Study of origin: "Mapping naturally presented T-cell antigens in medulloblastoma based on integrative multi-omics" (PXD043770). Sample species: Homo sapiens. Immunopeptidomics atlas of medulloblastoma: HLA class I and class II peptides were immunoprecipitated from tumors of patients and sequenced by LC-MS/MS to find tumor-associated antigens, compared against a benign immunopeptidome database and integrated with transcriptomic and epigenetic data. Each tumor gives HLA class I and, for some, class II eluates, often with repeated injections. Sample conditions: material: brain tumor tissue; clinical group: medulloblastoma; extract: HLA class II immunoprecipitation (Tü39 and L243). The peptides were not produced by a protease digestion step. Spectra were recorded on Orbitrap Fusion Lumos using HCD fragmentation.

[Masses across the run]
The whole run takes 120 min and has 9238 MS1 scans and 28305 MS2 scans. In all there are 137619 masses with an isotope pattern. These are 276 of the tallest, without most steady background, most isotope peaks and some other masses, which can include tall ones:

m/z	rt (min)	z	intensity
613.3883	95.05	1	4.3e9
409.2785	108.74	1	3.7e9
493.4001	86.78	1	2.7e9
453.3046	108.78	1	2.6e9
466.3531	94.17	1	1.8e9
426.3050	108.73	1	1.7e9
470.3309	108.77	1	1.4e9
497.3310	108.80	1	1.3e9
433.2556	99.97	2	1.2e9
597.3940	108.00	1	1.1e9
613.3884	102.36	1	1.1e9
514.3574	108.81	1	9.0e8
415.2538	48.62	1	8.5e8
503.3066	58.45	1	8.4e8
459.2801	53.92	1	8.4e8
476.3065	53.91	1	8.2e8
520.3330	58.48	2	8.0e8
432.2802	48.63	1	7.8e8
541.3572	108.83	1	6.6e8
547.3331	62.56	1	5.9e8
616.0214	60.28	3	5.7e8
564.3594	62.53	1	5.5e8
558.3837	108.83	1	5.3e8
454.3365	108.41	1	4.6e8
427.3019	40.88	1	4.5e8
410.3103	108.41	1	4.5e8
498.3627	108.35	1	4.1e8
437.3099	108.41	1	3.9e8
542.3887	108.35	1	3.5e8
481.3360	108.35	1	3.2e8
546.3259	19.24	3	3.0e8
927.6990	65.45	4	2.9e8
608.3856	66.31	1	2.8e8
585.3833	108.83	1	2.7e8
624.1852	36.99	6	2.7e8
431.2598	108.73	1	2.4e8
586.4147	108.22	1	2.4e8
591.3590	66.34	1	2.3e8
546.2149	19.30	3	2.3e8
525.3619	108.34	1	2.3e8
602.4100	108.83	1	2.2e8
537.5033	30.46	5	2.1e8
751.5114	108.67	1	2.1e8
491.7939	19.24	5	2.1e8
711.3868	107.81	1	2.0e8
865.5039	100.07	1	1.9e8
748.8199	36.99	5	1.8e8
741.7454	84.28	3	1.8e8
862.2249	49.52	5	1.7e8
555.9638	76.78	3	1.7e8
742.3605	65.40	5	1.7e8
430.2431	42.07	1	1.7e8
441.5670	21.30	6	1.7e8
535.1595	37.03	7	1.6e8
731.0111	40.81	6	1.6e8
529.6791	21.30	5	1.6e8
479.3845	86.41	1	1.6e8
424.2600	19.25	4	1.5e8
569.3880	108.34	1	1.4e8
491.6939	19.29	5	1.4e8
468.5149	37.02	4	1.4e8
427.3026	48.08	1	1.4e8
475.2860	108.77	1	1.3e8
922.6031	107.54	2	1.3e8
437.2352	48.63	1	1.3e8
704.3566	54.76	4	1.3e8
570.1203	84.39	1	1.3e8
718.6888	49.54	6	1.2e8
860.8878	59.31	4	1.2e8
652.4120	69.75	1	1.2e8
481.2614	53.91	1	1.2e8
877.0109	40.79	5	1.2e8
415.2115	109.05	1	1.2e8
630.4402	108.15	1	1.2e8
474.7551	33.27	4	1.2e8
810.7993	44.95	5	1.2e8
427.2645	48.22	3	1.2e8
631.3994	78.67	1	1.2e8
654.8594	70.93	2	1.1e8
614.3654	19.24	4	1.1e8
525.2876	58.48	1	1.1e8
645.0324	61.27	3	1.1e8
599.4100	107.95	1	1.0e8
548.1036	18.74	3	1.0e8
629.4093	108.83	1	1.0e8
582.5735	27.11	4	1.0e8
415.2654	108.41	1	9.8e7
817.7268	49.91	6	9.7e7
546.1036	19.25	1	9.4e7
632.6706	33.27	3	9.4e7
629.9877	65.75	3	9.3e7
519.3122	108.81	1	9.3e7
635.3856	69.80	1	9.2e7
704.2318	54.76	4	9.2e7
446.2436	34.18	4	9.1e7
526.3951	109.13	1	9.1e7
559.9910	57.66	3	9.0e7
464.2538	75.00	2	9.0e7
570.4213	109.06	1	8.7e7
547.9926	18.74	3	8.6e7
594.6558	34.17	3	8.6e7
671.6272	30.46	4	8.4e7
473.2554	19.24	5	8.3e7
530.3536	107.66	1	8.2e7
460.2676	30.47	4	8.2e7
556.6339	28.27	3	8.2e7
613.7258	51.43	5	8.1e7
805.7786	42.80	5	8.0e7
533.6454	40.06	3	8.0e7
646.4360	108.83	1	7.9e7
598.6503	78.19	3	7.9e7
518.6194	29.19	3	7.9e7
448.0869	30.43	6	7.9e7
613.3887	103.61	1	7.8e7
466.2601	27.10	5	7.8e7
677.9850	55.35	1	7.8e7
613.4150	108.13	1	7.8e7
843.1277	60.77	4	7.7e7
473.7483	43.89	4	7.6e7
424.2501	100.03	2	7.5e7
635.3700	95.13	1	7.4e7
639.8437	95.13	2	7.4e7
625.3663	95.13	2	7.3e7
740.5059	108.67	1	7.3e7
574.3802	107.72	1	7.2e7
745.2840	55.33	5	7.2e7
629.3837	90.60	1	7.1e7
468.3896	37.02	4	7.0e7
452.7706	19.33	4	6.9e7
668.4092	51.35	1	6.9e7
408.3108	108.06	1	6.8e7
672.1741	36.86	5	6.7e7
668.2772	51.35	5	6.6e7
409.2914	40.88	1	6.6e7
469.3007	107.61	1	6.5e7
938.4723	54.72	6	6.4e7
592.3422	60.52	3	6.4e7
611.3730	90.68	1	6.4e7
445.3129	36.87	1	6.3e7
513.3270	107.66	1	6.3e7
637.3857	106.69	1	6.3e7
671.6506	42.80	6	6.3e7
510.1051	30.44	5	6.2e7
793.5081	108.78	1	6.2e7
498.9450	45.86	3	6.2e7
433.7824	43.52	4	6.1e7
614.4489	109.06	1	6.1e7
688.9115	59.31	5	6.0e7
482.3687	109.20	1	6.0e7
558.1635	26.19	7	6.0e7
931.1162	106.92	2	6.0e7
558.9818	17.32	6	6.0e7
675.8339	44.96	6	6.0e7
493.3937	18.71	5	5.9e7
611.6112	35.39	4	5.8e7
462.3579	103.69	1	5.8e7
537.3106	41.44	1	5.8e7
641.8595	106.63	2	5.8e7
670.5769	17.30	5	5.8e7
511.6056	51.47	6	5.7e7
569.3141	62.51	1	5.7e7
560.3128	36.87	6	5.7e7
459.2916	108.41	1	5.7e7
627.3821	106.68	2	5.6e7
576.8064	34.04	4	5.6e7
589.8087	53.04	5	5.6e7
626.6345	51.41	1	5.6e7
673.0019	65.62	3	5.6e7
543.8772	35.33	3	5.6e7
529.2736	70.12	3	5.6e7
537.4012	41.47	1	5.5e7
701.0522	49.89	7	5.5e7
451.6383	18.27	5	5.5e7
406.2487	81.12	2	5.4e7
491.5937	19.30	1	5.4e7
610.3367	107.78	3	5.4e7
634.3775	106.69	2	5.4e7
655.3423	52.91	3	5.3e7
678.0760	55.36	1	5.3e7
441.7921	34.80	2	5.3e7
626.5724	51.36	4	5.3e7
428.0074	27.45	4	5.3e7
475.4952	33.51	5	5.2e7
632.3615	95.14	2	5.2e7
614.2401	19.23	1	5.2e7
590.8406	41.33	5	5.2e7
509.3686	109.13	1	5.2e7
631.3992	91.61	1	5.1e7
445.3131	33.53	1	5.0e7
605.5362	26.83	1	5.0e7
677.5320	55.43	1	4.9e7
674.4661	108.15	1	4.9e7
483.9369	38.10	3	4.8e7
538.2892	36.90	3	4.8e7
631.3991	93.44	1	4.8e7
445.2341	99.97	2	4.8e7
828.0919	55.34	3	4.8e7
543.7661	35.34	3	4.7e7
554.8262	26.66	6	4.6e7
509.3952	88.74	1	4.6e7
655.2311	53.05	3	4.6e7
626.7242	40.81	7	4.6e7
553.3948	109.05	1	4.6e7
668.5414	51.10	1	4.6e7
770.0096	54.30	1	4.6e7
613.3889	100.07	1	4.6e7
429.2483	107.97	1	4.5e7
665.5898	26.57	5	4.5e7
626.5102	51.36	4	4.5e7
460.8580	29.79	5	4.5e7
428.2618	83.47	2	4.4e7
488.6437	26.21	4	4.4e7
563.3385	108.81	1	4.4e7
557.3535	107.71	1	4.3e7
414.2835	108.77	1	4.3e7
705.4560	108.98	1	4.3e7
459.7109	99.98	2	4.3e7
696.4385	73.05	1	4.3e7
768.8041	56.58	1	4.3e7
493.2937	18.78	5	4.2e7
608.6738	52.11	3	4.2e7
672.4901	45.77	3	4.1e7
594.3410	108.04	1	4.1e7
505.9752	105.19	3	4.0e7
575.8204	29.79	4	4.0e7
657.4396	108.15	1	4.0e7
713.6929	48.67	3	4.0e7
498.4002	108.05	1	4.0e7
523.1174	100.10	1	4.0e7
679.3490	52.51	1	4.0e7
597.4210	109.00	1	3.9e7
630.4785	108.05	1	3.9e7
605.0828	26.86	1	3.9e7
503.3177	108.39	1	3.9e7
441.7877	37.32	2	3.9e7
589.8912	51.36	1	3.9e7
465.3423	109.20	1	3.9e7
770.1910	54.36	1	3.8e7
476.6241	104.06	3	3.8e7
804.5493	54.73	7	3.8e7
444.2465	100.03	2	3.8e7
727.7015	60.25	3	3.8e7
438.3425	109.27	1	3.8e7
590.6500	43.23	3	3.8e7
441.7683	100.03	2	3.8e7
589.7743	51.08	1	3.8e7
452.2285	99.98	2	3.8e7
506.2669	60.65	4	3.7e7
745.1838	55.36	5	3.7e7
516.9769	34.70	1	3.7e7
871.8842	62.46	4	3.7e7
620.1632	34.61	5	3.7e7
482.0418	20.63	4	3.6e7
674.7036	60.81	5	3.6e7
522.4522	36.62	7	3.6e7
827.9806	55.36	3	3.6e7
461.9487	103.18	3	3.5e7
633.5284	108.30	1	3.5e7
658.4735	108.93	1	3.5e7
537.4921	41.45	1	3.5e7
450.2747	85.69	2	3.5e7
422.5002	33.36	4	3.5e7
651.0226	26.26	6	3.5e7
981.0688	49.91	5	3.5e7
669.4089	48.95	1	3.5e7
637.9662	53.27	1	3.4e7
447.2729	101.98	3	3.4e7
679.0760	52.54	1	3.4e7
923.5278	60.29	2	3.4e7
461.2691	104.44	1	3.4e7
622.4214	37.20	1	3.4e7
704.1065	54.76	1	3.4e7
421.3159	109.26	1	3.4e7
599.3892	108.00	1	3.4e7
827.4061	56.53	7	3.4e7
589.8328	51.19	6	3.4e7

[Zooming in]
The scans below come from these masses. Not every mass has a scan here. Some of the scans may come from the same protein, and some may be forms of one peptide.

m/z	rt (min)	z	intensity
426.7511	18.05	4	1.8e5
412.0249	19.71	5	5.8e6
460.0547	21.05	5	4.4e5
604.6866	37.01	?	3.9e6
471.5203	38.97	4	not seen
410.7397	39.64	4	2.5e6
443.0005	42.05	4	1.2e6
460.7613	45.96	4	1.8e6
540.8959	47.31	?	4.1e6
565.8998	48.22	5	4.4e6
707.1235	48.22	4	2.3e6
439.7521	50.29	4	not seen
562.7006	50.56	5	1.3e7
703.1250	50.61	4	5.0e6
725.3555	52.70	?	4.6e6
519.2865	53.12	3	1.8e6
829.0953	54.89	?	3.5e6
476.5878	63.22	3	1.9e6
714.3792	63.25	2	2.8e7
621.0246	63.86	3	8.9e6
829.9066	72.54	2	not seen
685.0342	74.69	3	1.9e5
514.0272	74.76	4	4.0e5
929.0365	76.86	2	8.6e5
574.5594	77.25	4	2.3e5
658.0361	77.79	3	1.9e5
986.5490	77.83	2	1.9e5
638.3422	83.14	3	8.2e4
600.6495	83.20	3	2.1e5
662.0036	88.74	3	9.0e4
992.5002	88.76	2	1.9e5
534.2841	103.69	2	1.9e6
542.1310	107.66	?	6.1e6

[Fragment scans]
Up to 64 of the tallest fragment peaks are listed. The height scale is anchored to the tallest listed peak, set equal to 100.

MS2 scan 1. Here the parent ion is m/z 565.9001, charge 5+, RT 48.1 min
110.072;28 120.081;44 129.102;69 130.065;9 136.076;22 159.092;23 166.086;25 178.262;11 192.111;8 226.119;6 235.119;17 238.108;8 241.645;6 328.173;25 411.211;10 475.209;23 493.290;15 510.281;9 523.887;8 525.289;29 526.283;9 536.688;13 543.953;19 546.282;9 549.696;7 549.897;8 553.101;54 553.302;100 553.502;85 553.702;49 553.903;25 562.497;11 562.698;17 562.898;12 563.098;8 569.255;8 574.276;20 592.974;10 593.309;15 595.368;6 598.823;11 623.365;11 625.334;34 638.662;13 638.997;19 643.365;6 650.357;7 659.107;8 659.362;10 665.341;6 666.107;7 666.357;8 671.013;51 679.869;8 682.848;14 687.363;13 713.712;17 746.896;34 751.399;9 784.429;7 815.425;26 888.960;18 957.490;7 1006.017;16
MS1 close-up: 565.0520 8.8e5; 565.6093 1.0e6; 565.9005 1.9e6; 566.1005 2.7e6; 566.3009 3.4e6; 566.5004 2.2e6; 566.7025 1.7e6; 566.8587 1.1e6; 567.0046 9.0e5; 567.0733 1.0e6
Identified fragments: Imm-H = 110.072, Imm-F = 120.081, Imm-W = 159.092, y1 = 166.086, PH internal = 235.119, b4++ = 238.108, b3 = 328.173, b4-CH4SO = 411.211, b4 = 475.209, b5-CH4SO = 510.281, b9++ = 525.289, b13+++ = 526.283, y12+++ = 543.953, a5 = 546.282, parent-CH4SO^5 = 553.101, parent-CH4SO^5 13C = 553.302, parent-CH4SO^5 13C2 = 553.502, parent-CH4SO^5 13C3 = 553.702, parent-NH3^5 = 562.497, parent-NH3^5 13C = 562.698, parent-NH3^5 13C2 = 562.898, parent-NH3^5 13C3 = 563.098, b5 = 574.276, y13+++ = 592.974, y13+++ 13C = 593.309, b10++ = 598.823, b6-CH4SO = 623.365, y9++ = 625.334, y14+++ = 638.662, y14+++ 13C = 638.997, y15+++ = 671.013, y10++ = 682.848, b6 = 687.363, y16+++ = 713.712, y11++ = 746.896, y17+++ = 751.399, y18+++ = 784.429, y12++ = 815.425, y13++ = 888.960, y14++ = 957.490, y15++ = 1006.017
Possible sequences:
* RNGM[Oxidation]VLKPHFHKDWQRRVATWF (confidence 99%)
From: Large ribosomal subunit protein eL13 (RPL13, P26373)

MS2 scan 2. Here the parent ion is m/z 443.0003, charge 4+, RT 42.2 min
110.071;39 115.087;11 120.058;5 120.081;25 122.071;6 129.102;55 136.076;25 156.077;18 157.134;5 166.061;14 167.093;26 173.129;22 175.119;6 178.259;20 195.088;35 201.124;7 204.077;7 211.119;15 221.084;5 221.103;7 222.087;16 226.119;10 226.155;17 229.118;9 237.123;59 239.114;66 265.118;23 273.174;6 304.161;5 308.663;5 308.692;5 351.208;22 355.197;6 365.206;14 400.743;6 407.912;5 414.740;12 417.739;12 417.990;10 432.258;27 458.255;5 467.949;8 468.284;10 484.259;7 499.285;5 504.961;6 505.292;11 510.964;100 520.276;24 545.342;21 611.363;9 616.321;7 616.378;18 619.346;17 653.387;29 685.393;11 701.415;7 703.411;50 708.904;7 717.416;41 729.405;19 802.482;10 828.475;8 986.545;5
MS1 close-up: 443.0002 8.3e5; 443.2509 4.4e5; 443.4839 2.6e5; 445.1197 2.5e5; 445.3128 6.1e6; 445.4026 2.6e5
Identified fragments: Imm-H = 110.071, Imm-F = 120.081, SI-CO internal = 173.129, SI internal = 201.124, a2 = 211.119, b2-H2O = 221.103, PQ internal = 226.119, b2 = 239.114, y4++ = 273.174, y2 = 304.161, y5++ = 308.692, y14++++ = 417.739, y14++++ 13C = 417.990, y3 = 432.258, b8++ = 484.259, y13+++ = 510.964, y4 = 545.342, PQFRS internal = 616.321, y5 = 616.378, y11++ = 653.387, y6-H2O = 685.393, y6 = 703.411, y12-NH3++ = 708.904, y12++ = 717.416, PQFRSI internal = 729.405, y7 = 802.482
Possible sequences:
* THPQFRSIVSALKRE (confidence 99%)
From: Complement C5 (C5, P01031)

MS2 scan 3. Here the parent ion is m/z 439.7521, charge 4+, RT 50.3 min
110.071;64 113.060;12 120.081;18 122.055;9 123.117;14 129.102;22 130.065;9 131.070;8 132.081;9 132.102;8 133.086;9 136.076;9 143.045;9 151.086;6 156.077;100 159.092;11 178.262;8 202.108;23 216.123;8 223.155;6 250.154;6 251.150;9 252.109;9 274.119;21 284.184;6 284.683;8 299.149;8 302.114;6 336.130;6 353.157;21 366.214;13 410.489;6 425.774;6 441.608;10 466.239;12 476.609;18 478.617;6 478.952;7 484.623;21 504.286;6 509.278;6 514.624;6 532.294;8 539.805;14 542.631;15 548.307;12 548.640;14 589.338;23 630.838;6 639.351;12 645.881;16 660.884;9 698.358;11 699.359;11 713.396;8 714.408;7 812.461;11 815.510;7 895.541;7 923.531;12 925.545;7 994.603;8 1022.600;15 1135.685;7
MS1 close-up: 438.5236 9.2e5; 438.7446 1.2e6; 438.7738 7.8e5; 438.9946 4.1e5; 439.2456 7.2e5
Identified fragments: Imm-H = 110.071, y1 = 156.077, y2-H2O = 251.150, TNH internal = 353.157, y3 = 366.214, b4 = 466.239, y13+++ = 476.609, y9++ = 504.286, y14+++ = 514.624, y10++ = 539.805, y15+++ = 548.307, y15+++ 13C = 548.640, y11++ = 589.338, b12-NH3++ = 630.838, b12++ = 639.351, y12++ = 645.881, y13++ = 714.408
Possible sequences:
* ITNHLVAIDRSGLPLH (confidence 99%)
From: Macrophage-expressed gene 1 protein (MPEG1, Q2M385)

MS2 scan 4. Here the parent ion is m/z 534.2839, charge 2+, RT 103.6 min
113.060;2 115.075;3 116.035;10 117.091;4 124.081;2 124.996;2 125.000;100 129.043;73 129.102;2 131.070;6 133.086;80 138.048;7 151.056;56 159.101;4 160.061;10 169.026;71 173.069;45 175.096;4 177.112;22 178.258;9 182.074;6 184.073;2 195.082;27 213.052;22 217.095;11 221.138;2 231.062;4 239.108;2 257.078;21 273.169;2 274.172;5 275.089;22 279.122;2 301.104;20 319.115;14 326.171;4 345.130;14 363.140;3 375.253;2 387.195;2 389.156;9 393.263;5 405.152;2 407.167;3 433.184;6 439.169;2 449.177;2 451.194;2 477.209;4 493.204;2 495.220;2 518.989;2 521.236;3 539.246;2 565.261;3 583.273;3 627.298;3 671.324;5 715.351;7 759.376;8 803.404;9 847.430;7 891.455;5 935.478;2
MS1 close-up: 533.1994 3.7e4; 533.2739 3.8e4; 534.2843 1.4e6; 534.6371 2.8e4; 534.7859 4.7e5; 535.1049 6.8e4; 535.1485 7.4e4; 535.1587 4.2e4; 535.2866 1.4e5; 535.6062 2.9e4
Identified fragments: no ion series assigned
Possible sequences: unidentified

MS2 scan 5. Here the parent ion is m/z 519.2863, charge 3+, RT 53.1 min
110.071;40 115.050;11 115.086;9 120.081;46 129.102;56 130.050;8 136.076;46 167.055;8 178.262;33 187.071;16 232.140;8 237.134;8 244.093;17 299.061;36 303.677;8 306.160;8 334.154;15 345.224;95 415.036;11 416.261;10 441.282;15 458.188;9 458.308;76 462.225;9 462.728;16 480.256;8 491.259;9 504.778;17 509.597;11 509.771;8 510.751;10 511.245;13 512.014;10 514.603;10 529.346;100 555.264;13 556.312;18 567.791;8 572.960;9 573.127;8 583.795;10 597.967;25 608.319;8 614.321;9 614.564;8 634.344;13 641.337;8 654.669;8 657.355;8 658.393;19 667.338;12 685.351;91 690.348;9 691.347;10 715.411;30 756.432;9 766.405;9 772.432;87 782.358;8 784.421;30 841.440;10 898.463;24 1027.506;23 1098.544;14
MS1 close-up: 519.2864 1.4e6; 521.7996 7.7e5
Identified fragments: GG internal = 115.050, GE internal = 187.071, GGE internal = 244.093, y3 = 345.224, b4 = 441.282, NVDE internal = 458.188, y4 = 458.308, y5 = 529.346, b5 = 556.312, a6 = 657.355, y6 = 658.393, b6-H2O = 667.338, b6 = 685.351, y7 = 715.411, b7-H2O = 766.405, y8 = 772.432, b7 = 784.421, b8 = 841.440, b9 = 898.463, b10 = 1027.506, b11 = 1098.544
Possible sequences:
* KVNVDEVGGEALGRL (confidence 99%)
From: Hemoglobin subunit beta (HBB, P68871) (or a close relative)

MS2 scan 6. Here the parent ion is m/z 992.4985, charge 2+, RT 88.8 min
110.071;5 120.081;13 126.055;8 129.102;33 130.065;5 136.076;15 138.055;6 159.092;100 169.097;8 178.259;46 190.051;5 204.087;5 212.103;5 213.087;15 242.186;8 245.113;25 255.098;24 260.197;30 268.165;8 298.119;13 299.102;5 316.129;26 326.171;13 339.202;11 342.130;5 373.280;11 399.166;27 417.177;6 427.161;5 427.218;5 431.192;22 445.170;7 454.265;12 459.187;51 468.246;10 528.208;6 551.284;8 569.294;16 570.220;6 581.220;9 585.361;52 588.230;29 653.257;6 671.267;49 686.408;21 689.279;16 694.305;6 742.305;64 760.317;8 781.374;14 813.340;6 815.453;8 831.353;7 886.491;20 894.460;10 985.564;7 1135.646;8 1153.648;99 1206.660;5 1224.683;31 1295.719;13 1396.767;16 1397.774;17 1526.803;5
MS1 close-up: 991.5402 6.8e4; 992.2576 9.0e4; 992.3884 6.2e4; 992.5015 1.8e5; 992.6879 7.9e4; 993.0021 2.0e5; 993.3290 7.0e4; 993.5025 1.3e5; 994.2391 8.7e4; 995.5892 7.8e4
Identified fragments: Imm-W = 159.092, AP internal = 169.097, PD internal = 213.087, y2-H2O = 242.186, a2 = 245.113, b2-H2O = 255.098, y2 = 260.197, PAV internal = 268.165, EW-H2O internal = 298.119, EW internal = 316.129, PDI internal = 326.171, APAV internal = 339.202, y3 = 373.280, WET-H2O internal = 399.166, WET internal = 417.177, EWE-H2O internal = 427.161, TPDI internal = 427.218, a3 = 431.192, EWE internal = 445.170, PDIK internal = 454.265, b3 = 459.187, PAVAE internal = 468.246, PAVAET internal = 569.294, b4-H2O = 570.220, y5 = 585.361, b4 = 588.230, b5-H2O = 671.267, y6 = 686.408, b5 = 689.279, b6-H2O = 742.305, b6 = 760.317, b7-H2O = 813.340, y7 = 815.453, b7 = 831.353, y8 = 886.491, y9 = 985.564, y11-H2O = 1135.646, y11 = 1153.648, y12 = 1224.683, y13 = 1295.719, y14 = 1396.767, y14 13C = 1397.774
Possible sequences:
* [Acetyl]-TEWETAAPAVAETPDIKL (confidence 99%)
From: Small ribosomal subunit protein uS7 (RPS5, P46782)

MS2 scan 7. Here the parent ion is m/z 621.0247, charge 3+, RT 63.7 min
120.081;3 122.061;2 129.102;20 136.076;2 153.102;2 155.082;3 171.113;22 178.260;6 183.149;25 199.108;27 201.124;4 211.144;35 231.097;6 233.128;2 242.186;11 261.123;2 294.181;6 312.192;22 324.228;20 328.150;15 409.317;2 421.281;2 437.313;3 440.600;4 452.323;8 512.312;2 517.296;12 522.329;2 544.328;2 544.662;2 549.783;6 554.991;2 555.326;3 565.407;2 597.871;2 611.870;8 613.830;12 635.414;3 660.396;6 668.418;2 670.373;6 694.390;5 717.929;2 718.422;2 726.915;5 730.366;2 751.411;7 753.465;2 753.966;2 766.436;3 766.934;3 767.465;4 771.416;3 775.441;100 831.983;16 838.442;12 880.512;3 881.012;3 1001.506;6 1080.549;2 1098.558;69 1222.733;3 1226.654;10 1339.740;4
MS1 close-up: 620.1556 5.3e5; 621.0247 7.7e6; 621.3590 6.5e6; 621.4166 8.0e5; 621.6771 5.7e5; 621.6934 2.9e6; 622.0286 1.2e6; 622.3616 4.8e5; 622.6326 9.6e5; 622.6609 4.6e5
Identified fragments: Imm-Y = 136.076, GP internal = 155.082, a2 = 171.113, PL-CO internal = 183.149, b2 = 199.108, PL internal = 211.144, y2 = 231.097, PY-CO internal = 233.128, IK internal = 242.186, PY internal = 261.123, b3-H2O = 294.181, b3 = 312.192, LPL internal = 324.228, y3 = 328.150, PLPL internal = 421.281, LPLI internal = 437.313, PLIK internal = 452.323, b9++ = 512.312, y14+++ = 517.296, b5 = 522.329, y10++ = 549.783, y15+++ = 554.991, y15+++ 13C = 555.326, y11++ = 613.830, b6 = 635.414, y12++ = 670.373, y6 = 694.390, y13++ = 726.915, y7 = 751.411, y14-H2O++ = 766.436, y14-NH3++ = 766.934, b14++ = 767.465, y14++ = 775.441, y15++ = 831.983, y8 = 838.442, y16++ = 880.512, y16++ 13C = 881.012, y9 = 1001.506, y10-H2O = 1080.549, y10 = 1098.558, y11 = 1226.654, y12 = 1339.740
Possible sequences:
* TPLPLIKPYSGPRLPPD (confidence 99%)
From: Transcription initiation factor TFIID subunit 9 (TAF9, Q16594)

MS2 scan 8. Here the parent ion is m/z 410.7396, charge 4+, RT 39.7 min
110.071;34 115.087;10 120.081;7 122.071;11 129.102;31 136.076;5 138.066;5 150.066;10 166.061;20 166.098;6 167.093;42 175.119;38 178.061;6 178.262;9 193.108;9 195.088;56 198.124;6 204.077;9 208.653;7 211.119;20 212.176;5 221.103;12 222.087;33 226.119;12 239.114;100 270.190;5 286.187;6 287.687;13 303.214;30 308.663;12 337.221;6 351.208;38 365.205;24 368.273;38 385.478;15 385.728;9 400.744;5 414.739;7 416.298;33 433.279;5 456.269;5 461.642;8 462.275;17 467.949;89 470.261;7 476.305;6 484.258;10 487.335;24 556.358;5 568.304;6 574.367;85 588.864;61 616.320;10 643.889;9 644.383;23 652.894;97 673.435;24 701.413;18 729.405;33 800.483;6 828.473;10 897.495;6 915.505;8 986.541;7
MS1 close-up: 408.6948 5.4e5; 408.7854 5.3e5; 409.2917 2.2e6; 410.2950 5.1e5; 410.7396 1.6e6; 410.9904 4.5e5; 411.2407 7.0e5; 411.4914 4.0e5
Compared with scan 2, this peptide measures about 129.04 Da lighter. The peaks in common include that scan's b2 and b8++. Shifted by that mass, divided by the ion's charge: scan 2's y2 to 175.119 (y1 here), y3 to 303.214 (y2 here), y4 to 416.298 (y3 here), y4++ to 208.653 (y3++ here), y5 to 487.335 (y4 here).
Identified fragments: Imm-H = 110.071, Imm-F = 120.081, y1 = 175.119, PQ-CO internal = 198.124, y3++ = 208.653, a2 = 211.119, b2-H2O = 221.103, PQ internal = 226.119, b2 = 239.114, y2-NH3 = 286.187, y5++ = 287.687, y2 = 303.214, y6++ = 337.221, y13++++ = 385.478, y13++++ 13C = 385.728, y3 = 416.298, y12+++ = 467.949, b8++ = 484.258, y4 = 487.335, y5-H2O = 556.358, b10-H2O++ = 568.304, y5 = 574.367, y10++ = 588.864, PQFRS internal = 616.320, y11-H2O++ = 643.889, y11-NH3++ = 644.383, y11++ = 652.894, y6 = 673.435, PQFRSI internal = 729.405
Possible sequences:
* THPQFRSIVSALKR (confidence 99%)
From: Complement C5 (C5, P01031)

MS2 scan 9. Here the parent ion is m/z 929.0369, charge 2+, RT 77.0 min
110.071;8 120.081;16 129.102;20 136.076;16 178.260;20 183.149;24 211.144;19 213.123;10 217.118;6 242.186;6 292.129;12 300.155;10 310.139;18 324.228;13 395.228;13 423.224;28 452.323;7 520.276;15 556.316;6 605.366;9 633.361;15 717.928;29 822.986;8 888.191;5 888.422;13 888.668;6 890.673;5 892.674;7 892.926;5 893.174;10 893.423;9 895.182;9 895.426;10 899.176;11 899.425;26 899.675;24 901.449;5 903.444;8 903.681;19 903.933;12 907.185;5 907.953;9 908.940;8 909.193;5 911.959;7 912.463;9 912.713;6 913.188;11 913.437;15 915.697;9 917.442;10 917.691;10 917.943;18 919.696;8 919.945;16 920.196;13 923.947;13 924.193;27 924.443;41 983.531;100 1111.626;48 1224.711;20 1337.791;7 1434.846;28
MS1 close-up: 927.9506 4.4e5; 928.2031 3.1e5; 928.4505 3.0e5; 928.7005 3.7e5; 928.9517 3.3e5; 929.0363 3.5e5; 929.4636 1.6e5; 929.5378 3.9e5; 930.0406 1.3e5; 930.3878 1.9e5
Identified fragments: Imm-Y = 136.076, y2 = 213.123, b3-H2O = 292.129, b3 = 310.139, LPL internal = 324.228, a4 = 395.228, b4 = 423.224, PLIK internal = 452.323, b5 = 520.276, y10++ = 556.316, a6 = 605.366, b6 = 633.361, y13++ = 717.928, y9 = 983.531, y10 = 1111.626, y11 = 1224.711, y12 = 1337.791, y13 = 1434.846
Possible sequences:
* [Gln->pyro-Glu]-QTPLPLIKPYSGPRLPP (confidence 90%)
From: Transcription initiation factor TFIID subunit 9 (TAF9, Q16594)

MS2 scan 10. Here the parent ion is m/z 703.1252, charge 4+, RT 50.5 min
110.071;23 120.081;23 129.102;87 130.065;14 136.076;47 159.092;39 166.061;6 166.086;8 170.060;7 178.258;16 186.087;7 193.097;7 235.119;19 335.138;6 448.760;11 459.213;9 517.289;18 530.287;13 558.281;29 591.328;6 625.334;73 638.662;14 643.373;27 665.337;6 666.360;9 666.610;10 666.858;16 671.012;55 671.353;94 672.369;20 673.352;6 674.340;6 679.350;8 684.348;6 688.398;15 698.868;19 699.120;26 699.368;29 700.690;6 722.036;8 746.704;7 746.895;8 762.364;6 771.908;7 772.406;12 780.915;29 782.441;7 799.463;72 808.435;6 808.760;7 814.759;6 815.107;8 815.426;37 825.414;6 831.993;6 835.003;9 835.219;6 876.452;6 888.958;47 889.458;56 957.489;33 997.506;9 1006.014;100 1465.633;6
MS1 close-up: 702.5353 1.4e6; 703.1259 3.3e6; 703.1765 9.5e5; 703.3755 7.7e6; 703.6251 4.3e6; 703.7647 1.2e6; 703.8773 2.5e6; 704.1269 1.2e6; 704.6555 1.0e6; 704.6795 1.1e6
Against scan 1, this peptide measures about 15.99 Da lighter. Recurring here: that scan's y9++, y11++, y12++, y13++, y14++, y14+++, y15++ and y15+++. Shifted by that mass, divided by the ion's charge: scan 1's b4 to 459.213, b5 to 558.281, b9++ to 517.289.
Identified fragments: Imm-H = 110.071, Imm-F = 120.081, Imm-W = 159.092, y1 = 166.086, PH internal = 235.119, b8++ = 448.760, b4 = 459.213, b9++ = 517.289, a5 = 530.287, b5 = 558.281, y9++ = 625.334, y14+++ = 638.662, y15+++ = 671.012, y10-NH3++ = 674.340, parent-NH3++++ = 698.868, parent-NH3++++ 13C = 699.120, parent-NH3++++ 13C2 = 699.368, y11++ = 746.895, PHFHKD internal = 762.364, b13-H2O++ = 771.908, b13-NH3++ = 772.406, b13++ = 780.915, b7-NH3 = 782.441, b7 = 799.463, y12++ = 815.426, y13++ = 888.958, y13++ 13C = 889.458, y14++ = 957.489, y15-NH3++ = 997.506, y15++ = 1006.014
Possible sequences:
* RNGMVLKPHFHKDWQRRVATWF (confidence 90%)
From: Large ribosomal subunit protein eL13 (RPL13, P26373)

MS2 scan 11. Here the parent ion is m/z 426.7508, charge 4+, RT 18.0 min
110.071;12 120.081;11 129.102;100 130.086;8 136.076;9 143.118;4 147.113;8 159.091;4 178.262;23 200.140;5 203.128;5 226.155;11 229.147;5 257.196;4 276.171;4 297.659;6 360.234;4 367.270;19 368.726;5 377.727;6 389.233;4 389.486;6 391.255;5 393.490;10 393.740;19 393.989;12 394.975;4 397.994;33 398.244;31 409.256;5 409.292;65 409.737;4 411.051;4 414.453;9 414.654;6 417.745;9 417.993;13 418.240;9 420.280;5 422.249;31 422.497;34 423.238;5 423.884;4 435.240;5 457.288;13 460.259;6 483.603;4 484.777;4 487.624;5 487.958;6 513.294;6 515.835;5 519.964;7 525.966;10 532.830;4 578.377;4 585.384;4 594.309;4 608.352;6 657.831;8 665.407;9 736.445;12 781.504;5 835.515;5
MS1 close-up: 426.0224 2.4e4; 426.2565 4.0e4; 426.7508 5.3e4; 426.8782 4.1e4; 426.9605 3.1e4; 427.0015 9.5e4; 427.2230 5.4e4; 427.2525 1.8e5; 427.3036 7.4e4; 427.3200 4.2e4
Identified fragments: Imm-H = 110.071, Imm-F = 120.081, y1-H2O = 129.102, y1-NH3 = 130.086, y1 = 147.113, y2-H2O = 257.196, b5++ = 297.659, y6++ = 368.726, y13++++ = 397.994, y13++++ 13C = 398.244, y7-H2O++ = 409.256, parent-H2O++++ = 422.249, parent-NH3++++ = 422.497, b7++ = 435.240, b8++ = 484.777, b13+++ = 519.964, y4 = 578.377, b5 = 594.309, y5 = 665.407, y6 = 736.445, y7 = 835.515
Possible sequences:
* DHRGKFKVASFRKK (confidence 90%)
From: Phosphatidylethanolamine-binding protein 1 (PEBP1, P30086)

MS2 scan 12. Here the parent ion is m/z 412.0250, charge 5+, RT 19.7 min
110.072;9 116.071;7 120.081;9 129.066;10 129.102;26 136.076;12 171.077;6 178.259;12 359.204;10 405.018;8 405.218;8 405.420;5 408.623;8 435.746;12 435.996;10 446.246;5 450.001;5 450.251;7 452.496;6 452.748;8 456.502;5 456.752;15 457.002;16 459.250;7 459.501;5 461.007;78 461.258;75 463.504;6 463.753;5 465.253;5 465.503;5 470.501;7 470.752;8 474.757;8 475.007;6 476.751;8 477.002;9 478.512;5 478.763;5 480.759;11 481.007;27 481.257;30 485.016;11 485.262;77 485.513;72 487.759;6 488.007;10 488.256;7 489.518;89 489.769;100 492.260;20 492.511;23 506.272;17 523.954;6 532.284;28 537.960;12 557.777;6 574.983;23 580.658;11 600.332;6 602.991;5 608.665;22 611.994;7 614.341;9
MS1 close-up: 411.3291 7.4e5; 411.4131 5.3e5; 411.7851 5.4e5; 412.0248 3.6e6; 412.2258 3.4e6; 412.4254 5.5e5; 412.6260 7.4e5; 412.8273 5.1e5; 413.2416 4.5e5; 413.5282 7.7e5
Identified fragments: no ion series assigned
Possible sequences: none found

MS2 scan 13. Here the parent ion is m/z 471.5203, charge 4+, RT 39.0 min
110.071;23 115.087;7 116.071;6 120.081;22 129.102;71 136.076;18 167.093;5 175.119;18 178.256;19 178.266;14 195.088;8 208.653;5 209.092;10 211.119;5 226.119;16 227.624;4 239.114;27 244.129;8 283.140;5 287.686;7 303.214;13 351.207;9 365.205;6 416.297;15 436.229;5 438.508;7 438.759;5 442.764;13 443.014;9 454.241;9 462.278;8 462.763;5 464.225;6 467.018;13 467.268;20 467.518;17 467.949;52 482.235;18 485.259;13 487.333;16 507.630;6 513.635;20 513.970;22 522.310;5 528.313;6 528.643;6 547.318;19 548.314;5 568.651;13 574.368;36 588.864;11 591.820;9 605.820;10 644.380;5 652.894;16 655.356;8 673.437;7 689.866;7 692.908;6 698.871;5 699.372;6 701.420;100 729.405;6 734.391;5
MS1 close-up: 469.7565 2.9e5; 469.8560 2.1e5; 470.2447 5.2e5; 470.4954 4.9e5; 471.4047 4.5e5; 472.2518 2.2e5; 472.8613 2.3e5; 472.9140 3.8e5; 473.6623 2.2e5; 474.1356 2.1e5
Relative to scan 8, this peptide measures about 243.12 Da heavier. Shared peaks include that scan's y3++, y4, y5, y5++, y6, y10++, y11++ and y12+++. Shifted by that mass, divided by the ion's charge: that scan's b2 to 482.235 (b4 here), b8++ to 605.820 (b10++ here).
Identified fragments: Imm-H = 110.071, Imm-F = 120.081, y1 = 175.119, y3++ = 208.653, TH-CO internal = 211.119, b2-H2O = 226.119, TH internal = 239.114, b2 = 244.129, y5++ = 287.686, y2 = 303.214, y3 = 416.297, y15++++ = 442.764, y15++++ 13C = 443.014, a4 = 454.241, b4-H2O = 464.225, parent-H2O++++ = 467.018, parent-NH3++++ = 467.268, parent-NH3++++ 13C = 467.518, y12+++ = 467.949, b4 = 482.235, y4 = 487.333, y13+++ = 513.635, y13+++ 13C = 513.970, y14+++ = 547.318, y5 = 574.368, y10++ = 588.864, b10++ = 605.820, y11-NH3++ = 644.380, y11++ = 652.894, b11++ = 655.356, y6 = 673.437, b12-H2O++ = 689.866, y12-NH3++ = 692.908, b12++ = 698.871, b12++ 13C = 699.372, y12++ = 701.420, PQFRSI internal = 729.405, b13++ = 734.391
Possible sequences:
* DKTHPQFRSIVSALKR (confidence 98%)
From: Complement C5 (C5, P01031)

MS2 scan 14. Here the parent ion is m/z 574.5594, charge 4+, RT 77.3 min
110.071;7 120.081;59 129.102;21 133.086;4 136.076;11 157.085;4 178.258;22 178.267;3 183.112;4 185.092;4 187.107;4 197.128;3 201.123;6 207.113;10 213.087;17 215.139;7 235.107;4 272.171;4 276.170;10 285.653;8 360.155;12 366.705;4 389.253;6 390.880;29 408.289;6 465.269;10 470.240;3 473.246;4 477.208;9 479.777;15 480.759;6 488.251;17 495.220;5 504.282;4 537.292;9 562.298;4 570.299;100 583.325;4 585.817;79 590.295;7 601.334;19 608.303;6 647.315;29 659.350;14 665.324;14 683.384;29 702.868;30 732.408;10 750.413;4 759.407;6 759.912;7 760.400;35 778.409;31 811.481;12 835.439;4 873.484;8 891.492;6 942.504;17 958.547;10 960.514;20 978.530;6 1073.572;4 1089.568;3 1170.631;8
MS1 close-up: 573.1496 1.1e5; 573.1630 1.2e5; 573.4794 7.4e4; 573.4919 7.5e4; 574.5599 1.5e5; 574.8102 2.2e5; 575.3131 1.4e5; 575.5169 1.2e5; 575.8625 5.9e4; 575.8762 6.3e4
Identified fragments: Imm-H = 110.071, Imm-F = 120.081, IS-H2O internal = 183.112, PS internal = 185.092, IS internal = 201.123, SF-CO internal = 207.113, PD internal = 213.087, a2 = 215.139, SF internal = 235.107, y2 = 272.171, FK internal = 276.170, y5++ = 285.653, FPD internal = 360.155, FKI internal = 389.253, y10+++ = 390.880, y4 = 473.246, b4-H2O = 477.208, y8++ = 479.777, b9-H2O++ = 480.759, PDFK internal = 488.251, b4 = 495.220, DFKI internal = 504.282, y9++ = 537.292, y5 = 570.299, y10++ = 585.817, b5-H2O = 590.295, PDFKI internal = 601.334, b5 = 608.303, b6-H2O = 647.315, y11++ = 659.350, b6 = 665.324, y6 = 683.384, y12++ = 702.868, a7 = 750.413, y13++ = 759.407, y13++ 13C = 759.912, b7-H2O = 760.400, b7 = 778.409, y7 = 811.481, b8-H2O = 873.484, b8 = 891.492, y8 = 958.547, b9-H2O = 960.514, b9 = 978.530, y9 = 1073.572, y10 = 1170.631
Possible sequences:
* EIDHIGIISFPDFKIPSNPR (confidence 99%)
From: Complement C5 (C5, P01031)

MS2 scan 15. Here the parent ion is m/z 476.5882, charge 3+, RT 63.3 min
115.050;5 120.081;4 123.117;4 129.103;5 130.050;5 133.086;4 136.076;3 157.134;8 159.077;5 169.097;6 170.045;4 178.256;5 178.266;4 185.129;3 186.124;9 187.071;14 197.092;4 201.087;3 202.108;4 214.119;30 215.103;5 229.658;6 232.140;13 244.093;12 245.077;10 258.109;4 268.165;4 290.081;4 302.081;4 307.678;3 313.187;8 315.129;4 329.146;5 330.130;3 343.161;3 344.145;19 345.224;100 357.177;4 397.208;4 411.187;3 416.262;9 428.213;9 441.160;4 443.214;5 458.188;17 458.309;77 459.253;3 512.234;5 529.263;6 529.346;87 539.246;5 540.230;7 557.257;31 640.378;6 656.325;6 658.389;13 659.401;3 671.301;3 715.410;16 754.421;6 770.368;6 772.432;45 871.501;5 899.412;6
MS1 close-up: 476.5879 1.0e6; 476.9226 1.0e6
Relative to scan 5, this peptide measures about 128.09 Da lighter. Shared peaks include scan 5's y3, y4, y5, y6, y7 and y8. Shifted by that mass: scan 5's b4 to 313.187 (b3 here), b5 to 428.213 (b4 here), b6 to 557.257 (b5 here), b7 to 656.325 (b6 here), b9 to 770.368 (b8 here).
Identified fragments: GG internal = 115.050, AL-CO internal = 157.134, GE-CO internal = 159.077, AL internal = 185.129, a2 = 186.124, GE internal = 187.071, b2-NH3 = 197.092, EA internal = 201.087, b2 = 214.119, VD internal = 215.103, y4++ = 229.658, GGE internal = 244.093, DE internal = 245.077, GEA internal = 258.109, b3 = 313.187, GGEA internal = 315.129, NVD internal = 329.146, EVGG internal = 343.161, VDE internal = 344.145, y3 = 345.224, b4-NH3 = 411.187, b4 = 428.213, VDEV internal = 443.214, NVDE internal = 458.188, y4 = 458.309, a5 = 529.263, y5 = 529.346, b5-H2O = 539.246, b5-NH3 = 540.230, b5 = 557.257, y6-H2O = 640.378, b6 = 656.325, y6 = 658.389, y7 = 715.410, y8-H2O = 754.421, b8 = 770.368, y8 = 772.432, y9 = 871.501, b9 = 899.412
Possible sequences:
* VNVDEVGGEALGRL (confidence 99%)
From: Hemoglobin subunit beta (HBB, P68871) (or a close relative)

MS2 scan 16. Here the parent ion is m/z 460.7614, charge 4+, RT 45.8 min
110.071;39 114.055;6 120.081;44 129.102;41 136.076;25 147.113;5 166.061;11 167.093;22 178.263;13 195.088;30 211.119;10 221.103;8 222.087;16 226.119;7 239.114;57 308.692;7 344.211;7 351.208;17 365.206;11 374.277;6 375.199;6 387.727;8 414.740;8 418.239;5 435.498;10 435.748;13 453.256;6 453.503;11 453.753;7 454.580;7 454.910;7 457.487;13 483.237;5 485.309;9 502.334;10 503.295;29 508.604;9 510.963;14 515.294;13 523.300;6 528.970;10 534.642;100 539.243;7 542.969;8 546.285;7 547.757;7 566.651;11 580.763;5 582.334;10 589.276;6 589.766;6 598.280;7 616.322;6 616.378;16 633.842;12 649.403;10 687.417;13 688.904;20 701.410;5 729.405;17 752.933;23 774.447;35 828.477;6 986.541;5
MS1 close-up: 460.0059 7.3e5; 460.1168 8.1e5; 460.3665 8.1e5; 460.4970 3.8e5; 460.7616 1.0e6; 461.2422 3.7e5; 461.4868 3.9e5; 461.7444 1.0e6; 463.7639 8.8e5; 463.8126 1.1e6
Against scan 2, this peptide measures about 71.04 Da heavier. Recurring here: that scan's b2. Moved by the same mass, divided by the ion's charge: that scan's y2 to 375.199 (y3 here), y3 to 503.295 (y4 here), y4 to 616.378 (y5 here), y4++ to 308.692 (y5++ here), y5 to 687.417 (y6 here).
Identified fragments: Imm-H = 110.071, Imm-F = 120.081, a2 = 211.119, b2-H2O = 221.103, PQ internal = 226.119, b2 = 239.114, y5++ = 308.692, y6++ = 344.211, y3 = 375.199, y7++ = 387.727, y15++++ = 435.498, y15++++ 13C = 435.748, y4 = 503.295, y14+++ = 534.642, PQFRS internal = 616.322, y5 = 616.378, y6 = 687.417, y12++ = 688.904, PQFRSI internal = 729.405, y13++ = 752.933, y7 = 774.447
Possible sequences:
* THPQFRSIVSALKREA (confidence 99%)
From: Complement C5 (C5, P01031)

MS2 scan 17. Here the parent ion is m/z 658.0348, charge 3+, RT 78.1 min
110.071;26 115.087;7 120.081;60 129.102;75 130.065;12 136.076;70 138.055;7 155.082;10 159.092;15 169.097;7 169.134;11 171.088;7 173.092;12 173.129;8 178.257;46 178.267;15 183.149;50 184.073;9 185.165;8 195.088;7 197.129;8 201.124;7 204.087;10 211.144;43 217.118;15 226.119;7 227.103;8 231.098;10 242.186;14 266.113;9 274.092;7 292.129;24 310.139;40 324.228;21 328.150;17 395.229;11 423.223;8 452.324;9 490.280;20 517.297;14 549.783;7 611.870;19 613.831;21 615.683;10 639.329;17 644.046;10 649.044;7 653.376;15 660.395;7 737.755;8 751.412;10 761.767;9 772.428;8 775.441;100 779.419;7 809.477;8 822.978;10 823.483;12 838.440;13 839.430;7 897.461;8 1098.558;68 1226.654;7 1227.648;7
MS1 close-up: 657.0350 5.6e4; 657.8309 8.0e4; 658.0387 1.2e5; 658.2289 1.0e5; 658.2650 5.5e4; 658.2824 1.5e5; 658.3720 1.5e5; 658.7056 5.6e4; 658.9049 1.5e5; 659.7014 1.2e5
Relative to scan 9, this peptide measures about 115.02 Da heavier. The peaks in common include scan 9's b3 and b4. Moved by the same mass, divided by the ion's charge: scan 9's y2 to 328.150 (y3 here), y9 to 1098.558 (y10 here), y10 to 1226.654 (y11 here), y10++ to 613.831 (y11++ here), y13++ to 775.441 (y14++ here).
Identified fragments: Imm-Y = 136.076, y2 = 231.098, b3-H2O = 292.129, b3 = 310.139, LPL internal = 324.228, y3 = 328.150, a4 = 395.229, b4 = 423.223, PLIK internal = 452.324, y10++ = 549.783, y11++ = 613.831, y7 = 751.412, y14++ = 775.441, b15++ = 822.978, b15++ 13C = 823.483, y8 = 838.440, y10 = 1098.558, y11 = 1226.654, y11 13C = 1227.648
Possible sequences:
* [Gln->pyro-Glu]-QTPLPLIKPYSGPRLPPD (confidence 90%)
From: Transcription initiation factor TFIID subunit 9 (TAF9, Q16594)

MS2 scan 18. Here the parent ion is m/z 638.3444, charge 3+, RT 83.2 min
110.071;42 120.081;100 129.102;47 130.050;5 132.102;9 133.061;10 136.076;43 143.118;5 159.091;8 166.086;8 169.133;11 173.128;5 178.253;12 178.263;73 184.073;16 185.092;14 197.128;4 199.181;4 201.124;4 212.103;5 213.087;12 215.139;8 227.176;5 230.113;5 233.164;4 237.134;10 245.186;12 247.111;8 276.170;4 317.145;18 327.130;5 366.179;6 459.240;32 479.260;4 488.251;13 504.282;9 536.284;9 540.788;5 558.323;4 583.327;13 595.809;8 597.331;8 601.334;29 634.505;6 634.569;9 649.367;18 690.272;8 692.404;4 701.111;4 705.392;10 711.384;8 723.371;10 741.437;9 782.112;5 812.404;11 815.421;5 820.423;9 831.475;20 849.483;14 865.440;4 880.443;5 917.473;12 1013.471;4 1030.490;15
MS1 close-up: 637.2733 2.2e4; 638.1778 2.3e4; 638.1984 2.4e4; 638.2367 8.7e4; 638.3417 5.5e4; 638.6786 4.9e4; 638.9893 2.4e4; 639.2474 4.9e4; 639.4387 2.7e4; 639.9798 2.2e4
Identified fragments: Imm-H = 110.071, Imm-F = 120.081, y1 = 133.061, a2 = 201.124, y3 = 317.145, b3 = 366.179, y8++ = 459.240, b4 = 479.260, PDFK internal = 488.251, DFKI internal = 504.282, b5 = 536.284, y5 = 558.323, b11-H2O++ = 595.809, PDFKI internal = 601.334, b6 = 649.367, y6 = 705.392, y7 = 820.423, b8-H2O = 831.475, b8 = 849.483, y8 = 917.473
Possible sequences:
* IDHIGIISFPDFKIPSN (confidence 90%)
* IDHIGIISFPDFKISPN (confidence 10%)
From: Complement C5 (C5, P01031)

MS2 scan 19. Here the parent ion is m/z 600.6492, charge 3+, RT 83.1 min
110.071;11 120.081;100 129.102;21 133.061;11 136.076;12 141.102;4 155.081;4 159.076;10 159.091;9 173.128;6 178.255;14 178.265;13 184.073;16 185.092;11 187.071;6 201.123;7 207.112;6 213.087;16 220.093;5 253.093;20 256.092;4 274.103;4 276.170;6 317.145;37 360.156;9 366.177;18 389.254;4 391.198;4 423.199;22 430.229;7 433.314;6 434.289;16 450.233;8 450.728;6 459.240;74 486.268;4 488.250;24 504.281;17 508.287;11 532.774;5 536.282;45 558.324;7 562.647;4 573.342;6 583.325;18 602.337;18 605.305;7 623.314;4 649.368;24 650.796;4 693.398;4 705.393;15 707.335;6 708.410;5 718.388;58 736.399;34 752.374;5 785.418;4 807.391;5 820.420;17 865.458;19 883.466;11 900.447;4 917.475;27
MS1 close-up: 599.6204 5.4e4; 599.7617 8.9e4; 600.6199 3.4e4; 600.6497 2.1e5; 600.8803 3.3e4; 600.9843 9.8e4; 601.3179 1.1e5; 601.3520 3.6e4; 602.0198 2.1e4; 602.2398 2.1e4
Compared with scan 18, this peptide measures about 113.09 Da lighter. The peaks in common include that scan's y1, y3, y5, y6, y7, y8 and y8++. Moved by the same mass: that scan's b3 to 253.093 (b2 here), b4 to 366.177 (b3 here), b5 to 423.199 (b4 here), b6 to 536.282 (b5 here), b8 to 736.399 (b7 here).
Identified fragments: Imm-H = 110.071, Imm-F = 120.081, y1 = 133.061, IS-CO internal = 173.128, PS internal = 185.092, IS internal = 201.123, PD internal = 213.087, y2 = 220.093, b2 = 253.093, FK internal = 276.170, y3 = 317.145, FPD internal = 360.156, b3 = 366.177, FKI internal = 389.254, DFK internal = 391.198, b4 = 423.199, y4 = 430.229, y8-H2O++ = 450.233, y8-NH3++ = 450.728, y8++ = 459.240, PDFK internal = 488.250, DFKI internal = 504.281, a5 = 508.287, y9++ = 532.774, b5 = 536.282, y5 = 558.324, b6 = 649.368, y6 = 705.393, b7-H2O = 718.388, b7 = 736.399, y7 = 820.420, b8-H2O = 865.458, b8 = 883.466, y8-NH3 = 900.447, y8 = 917.475
Possible sequences:
* DHIGIISFPDFKIPSN (confidence 99%)
From: Complement C5 (C5, P01031)

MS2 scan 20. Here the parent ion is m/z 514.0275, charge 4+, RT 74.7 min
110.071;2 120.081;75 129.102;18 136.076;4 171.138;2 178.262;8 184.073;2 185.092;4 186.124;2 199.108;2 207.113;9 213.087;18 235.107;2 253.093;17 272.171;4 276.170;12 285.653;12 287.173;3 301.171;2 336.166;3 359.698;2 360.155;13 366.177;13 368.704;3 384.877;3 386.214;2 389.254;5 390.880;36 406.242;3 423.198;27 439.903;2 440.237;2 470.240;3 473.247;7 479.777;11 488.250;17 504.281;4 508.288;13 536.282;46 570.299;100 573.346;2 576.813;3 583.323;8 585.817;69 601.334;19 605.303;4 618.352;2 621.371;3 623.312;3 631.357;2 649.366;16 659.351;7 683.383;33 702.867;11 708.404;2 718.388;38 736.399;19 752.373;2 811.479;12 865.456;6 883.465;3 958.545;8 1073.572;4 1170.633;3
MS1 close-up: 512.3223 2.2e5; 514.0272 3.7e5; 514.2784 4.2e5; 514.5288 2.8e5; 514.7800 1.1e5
Relative to scan 14, this peptide measures about 242.13 Da lighter. The peaks in common include that scan's y8, y8++, y9, y10, y10++, y10+++, y11++ and y12++. Shifted by that mass: scan 14's b4 to 253.093 (b2 here), b5 to 366.177 (b3 here), b6 to 423.198 (b4 here), b7 to 536.282 (b5 here), b8 to 649.366 (b6 here).
Identified fragments: Imm-H = 110.071, Imm-F = 120.081, PS internal = 185.092, SF-CO internal = 207.113, PD internal = 213.087, SF internal = 235.107, b2 = 253.093, y2 = 272.171, FK internal = 276.170, y5++ = 285.653, b7-H2O++ = 359.698, FPD internal = 360.155, b3 = 366.177, b7++ = 368.704, y3 = 386.214, FKI internal = 389.254, y10+++ = 390.880, y7++ = 406.242, b4 = 423.198, y11+++ = 439.903, y11+++ 13C = 440.237, y4 = 473.247, y8++ = 479.777, PDFK internal = 488.250, DFKI internal = 504.281, a5 = 508.288, b5 = 536.282, y5 = 570.299, y10-H2O++ = 576.813, y10++ = 585.817, PDFKI internal = 601.334, a6 = 621.371, b6-H2O = 631.357, b6 = 649.366, y11++ = 659.351, y6 = 683.383, y12++ = 702.867, a7 = 708.404, b7-H2O = 718.388, b7 = 736.399, y7 = 811.479, b8-H2O = 865.456, b8 = 883.465, y8 = 958.545, y9 = 1073.572, y10 = 1170.633
Possible sequences:
* DHIGIISFPDFKIPSNPR (confidence 99%)
From: Complement C5 (C5, P01031)

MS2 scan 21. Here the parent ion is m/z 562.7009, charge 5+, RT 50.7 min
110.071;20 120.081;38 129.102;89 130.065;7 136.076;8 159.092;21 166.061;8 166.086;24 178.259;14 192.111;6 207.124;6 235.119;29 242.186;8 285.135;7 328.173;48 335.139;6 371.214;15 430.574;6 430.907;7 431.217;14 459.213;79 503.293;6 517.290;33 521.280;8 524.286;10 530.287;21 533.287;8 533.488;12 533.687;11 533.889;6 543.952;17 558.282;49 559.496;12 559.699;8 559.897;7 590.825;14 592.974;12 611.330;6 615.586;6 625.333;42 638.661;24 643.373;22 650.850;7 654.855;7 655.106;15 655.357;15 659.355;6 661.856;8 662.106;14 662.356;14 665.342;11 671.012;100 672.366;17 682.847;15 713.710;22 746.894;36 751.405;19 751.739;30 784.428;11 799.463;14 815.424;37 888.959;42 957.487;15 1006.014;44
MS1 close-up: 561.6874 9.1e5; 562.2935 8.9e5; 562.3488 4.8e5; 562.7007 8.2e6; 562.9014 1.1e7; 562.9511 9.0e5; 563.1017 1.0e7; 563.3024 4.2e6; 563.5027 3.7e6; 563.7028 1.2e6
Same neutral mass as scan 10, in a different charge state and at about the same time. Shared peaks include scan 10's y9++, y11++, y12++, y13++, y14++, y14+++, y15++ and y15+++.
Identified fragments: Imm-H = 110.071, Imm-F = 120.081, Imm-W = 159.092, y1 = 166.086, PH-CO internal = 207.124, PH internal = 235.119, LK internal = 242.186, HF internal = 285.135, b3 = 328.173, a4 = 431.217, b4 = 459.213, b9++ = 517.290, a5 = 530.287, y12+++ = 543.952, b5 = 558.282, b10++ = 590.825, y13+++ = 592.974, y9++ = 625.333, y14+++ = 638.661, b11++ = 659.355, y15+++ = 671.012, y10++ = 682.847, y16+++ = 713.710, y11++ = 746.894, y17+++ = 751.405, y17+++ 13C = 751.739, y18+++ = 784.428, b7 = 799.463, y12++ = 815.424, y13++ = 888.959, y14++ = 957.487, y15++ = 1006.014
Possible sequences:
* RNGMVLKPHFHKDWQRRVATWF (confidence 99%)
From: Large ribosomal subunit protein eL13 (RPL13, P26373)

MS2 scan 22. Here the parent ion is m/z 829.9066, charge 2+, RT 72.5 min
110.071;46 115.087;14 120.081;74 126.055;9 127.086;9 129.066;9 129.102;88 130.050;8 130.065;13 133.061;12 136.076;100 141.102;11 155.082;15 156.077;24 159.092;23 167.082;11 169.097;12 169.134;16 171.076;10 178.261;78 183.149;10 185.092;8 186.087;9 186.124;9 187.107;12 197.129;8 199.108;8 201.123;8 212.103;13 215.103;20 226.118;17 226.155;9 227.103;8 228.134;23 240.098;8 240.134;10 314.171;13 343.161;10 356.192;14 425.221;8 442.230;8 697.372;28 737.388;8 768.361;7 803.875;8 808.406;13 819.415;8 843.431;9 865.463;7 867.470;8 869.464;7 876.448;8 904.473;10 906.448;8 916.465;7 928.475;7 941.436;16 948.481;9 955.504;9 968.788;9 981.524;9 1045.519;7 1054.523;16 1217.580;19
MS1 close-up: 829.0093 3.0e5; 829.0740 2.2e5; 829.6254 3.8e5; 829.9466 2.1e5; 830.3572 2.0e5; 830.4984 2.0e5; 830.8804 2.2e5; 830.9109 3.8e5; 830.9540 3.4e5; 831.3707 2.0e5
Identified fragments: Imm-H = 110.071, Imm-Y = 136.076, y1 = 156.077, a2 = 187.107, b2 = 215.103, b3 = 314.171, DVQ internal = 343.161, y3 = 356.192, b4 = 442.230, y6 = 697.372, y7-H2O = 808.406, y8 = 941.436, y9 = 1054.523, y10 = 1217.580
Possible sequences:
* VDVQYLDEPMLTVH (confidence 99%)
From: MAM domain-containing glycosylphosphatidylinositol anchor protein 1 (MDGA1, Q8NFP4)

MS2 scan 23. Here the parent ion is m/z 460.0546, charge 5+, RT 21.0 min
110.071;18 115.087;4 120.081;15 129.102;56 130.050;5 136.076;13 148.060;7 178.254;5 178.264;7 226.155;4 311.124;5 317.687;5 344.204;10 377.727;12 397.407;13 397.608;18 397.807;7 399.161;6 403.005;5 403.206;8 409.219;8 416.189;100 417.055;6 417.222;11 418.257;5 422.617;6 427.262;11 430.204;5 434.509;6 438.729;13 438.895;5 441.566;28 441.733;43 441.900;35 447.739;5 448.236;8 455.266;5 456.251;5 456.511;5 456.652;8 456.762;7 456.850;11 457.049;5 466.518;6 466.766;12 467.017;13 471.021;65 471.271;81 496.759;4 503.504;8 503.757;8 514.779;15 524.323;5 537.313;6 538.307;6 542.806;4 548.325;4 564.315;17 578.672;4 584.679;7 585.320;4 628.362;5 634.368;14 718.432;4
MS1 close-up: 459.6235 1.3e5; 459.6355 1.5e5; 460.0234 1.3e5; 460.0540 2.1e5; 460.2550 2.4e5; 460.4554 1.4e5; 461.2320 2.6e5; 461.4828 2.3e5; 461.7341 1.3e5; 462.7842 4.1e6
Identified fragments: Imm-H = 110.071, Imm-F = 120.081, y1-H2O = 130.050, Imm-Y = 136.076, y1 = 148.060, y2 = 311.124, b4-NH3 = 399.161, b4 = 416.189, b8-H2O++ = 438.729, b8++ = 447.739, parent-NH3^5 = 456.652, parent-NH3^5 13C = 456.850, parent-NH3^5 13C2 = 457.049, y8++ = 514.779, y9++ = 564.315, b10++ = 585.320, y10++ = 628.362
Possible sequences:
* RSGDHRGKFKVASFRKKYE (confidence 90%)
From: Phosphatidylethanolamine-binding protein 1 (PEBP1, P30086)

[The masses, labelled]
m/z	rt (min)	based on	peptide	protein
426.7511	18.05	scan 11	DHRGKFKVASFRKK	PEBP1
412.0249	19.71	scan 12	not assigned	-
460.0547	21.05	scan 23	RSGDHRGKFKVASFRKKYE	PEBP1
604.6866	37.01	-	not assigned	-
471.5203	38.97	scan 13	DKTHPQFRSIVSALKR	C5
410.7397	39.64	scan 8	THPQFRSIVSALKR	C5
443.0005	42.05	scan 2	THPQFRSIVSALKRE	C5
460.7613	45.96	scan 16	THPQFRSIVSALKREA	C5
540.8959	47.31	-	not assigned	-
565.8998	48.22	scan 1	RNGM[Oxidation]VLKPHFHKDWQRRVATWF	RPL13
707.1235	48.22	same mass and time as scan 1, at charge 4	RNGM[Oxidation]VLKPHFHKDWQRRVATWF	RPL13
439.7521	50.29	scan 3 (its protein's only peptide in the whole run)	ITNHLVAIDRSGLPLH	MPEG1 (rests on one peptide)
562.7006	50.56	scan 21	RNGMVLKPHFHKDWQRRVATWF	RPL13
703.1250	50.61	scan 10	RNGMVLKPHFHKDWQRRVATWF	RPL13
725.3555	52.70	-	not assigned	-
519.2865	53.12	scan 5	KVNVDEVGGEALGRL	HBB (or a close relative)
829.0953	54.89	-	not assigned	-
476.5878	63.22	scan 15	VNVDEVGGEALGRL	HBB (or a close relative)
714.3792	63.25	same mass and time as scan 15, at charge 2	VNVDEVGGEALGRL	HBB (or a close relative)
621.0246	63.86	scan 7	TPLPLIKPYSGPRLPPD	TAF9
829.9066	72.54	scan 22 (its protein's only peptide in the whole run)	VDVQYLDEPMLTVH	MDGA1 (rests on one peptide)
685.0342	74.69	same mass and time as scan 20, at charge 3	DHIGIISFPDFKIPSNPR	C5
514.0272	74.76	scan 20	DHIGIISFPDFKIPSNPR	C5
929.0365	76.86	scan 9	[Gln->pyro-Glu]-QTPLPLIKPYSGPRLPP	TAF9
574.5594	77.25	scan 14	EIDHIGIISFPDFKIPSNPR	C5
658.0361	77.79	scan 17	[Gln->pyro-Glu]-QTPLPLIKPYSGPRLPPD	TAF9
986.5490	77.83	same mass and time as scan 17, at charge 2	[Gln->pyro-Glu]-QTPLPLIKPYSGPRLPPD	TAF9
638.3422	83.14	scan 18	IDHIGIISFPDFKIPSN	C5
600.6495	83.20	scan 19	DHIGIISFPDFKIPSN	C5
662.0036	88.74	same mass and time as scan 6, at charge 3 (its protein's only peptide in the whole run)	[Acetyl]-TEWETAAPAVAETPDIKL	RPS5 (rests on one peptide)
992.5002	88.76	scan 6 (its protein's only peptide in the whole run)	[Acetyl]-TEWETAAPAVAETPDIKL	RPS5 (rests on one peptide)
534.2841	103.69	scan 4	not assigned	-
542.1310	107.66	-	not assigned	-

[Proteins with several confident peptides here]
- Scans 2, 8, 13, 14, 16, 18, 19 and 20: 8 peptides of Complement C5 (C5, P01031). These scans cover residues 176-195 and 1199-1216 of its 1676 residues.
- Scans 5 and 15: 2 peptides of Hemoglobin subunit beta (HBB, P68871). These scans cover residues 18-32 of its 147 residues.
- Scans 7, 9 and 17: 3 peptides of Transcription initiation factor TFIID subunit 9 (TAF9, Q16594). These scans cover residues 101-118 of its 264 residues.
- Scans 11 and 23: 2 peptides of Phosphatidylethanolamine-binding protein 1 (PEBP1, P30086). These scans cover residues 141-159 of its 187 residues.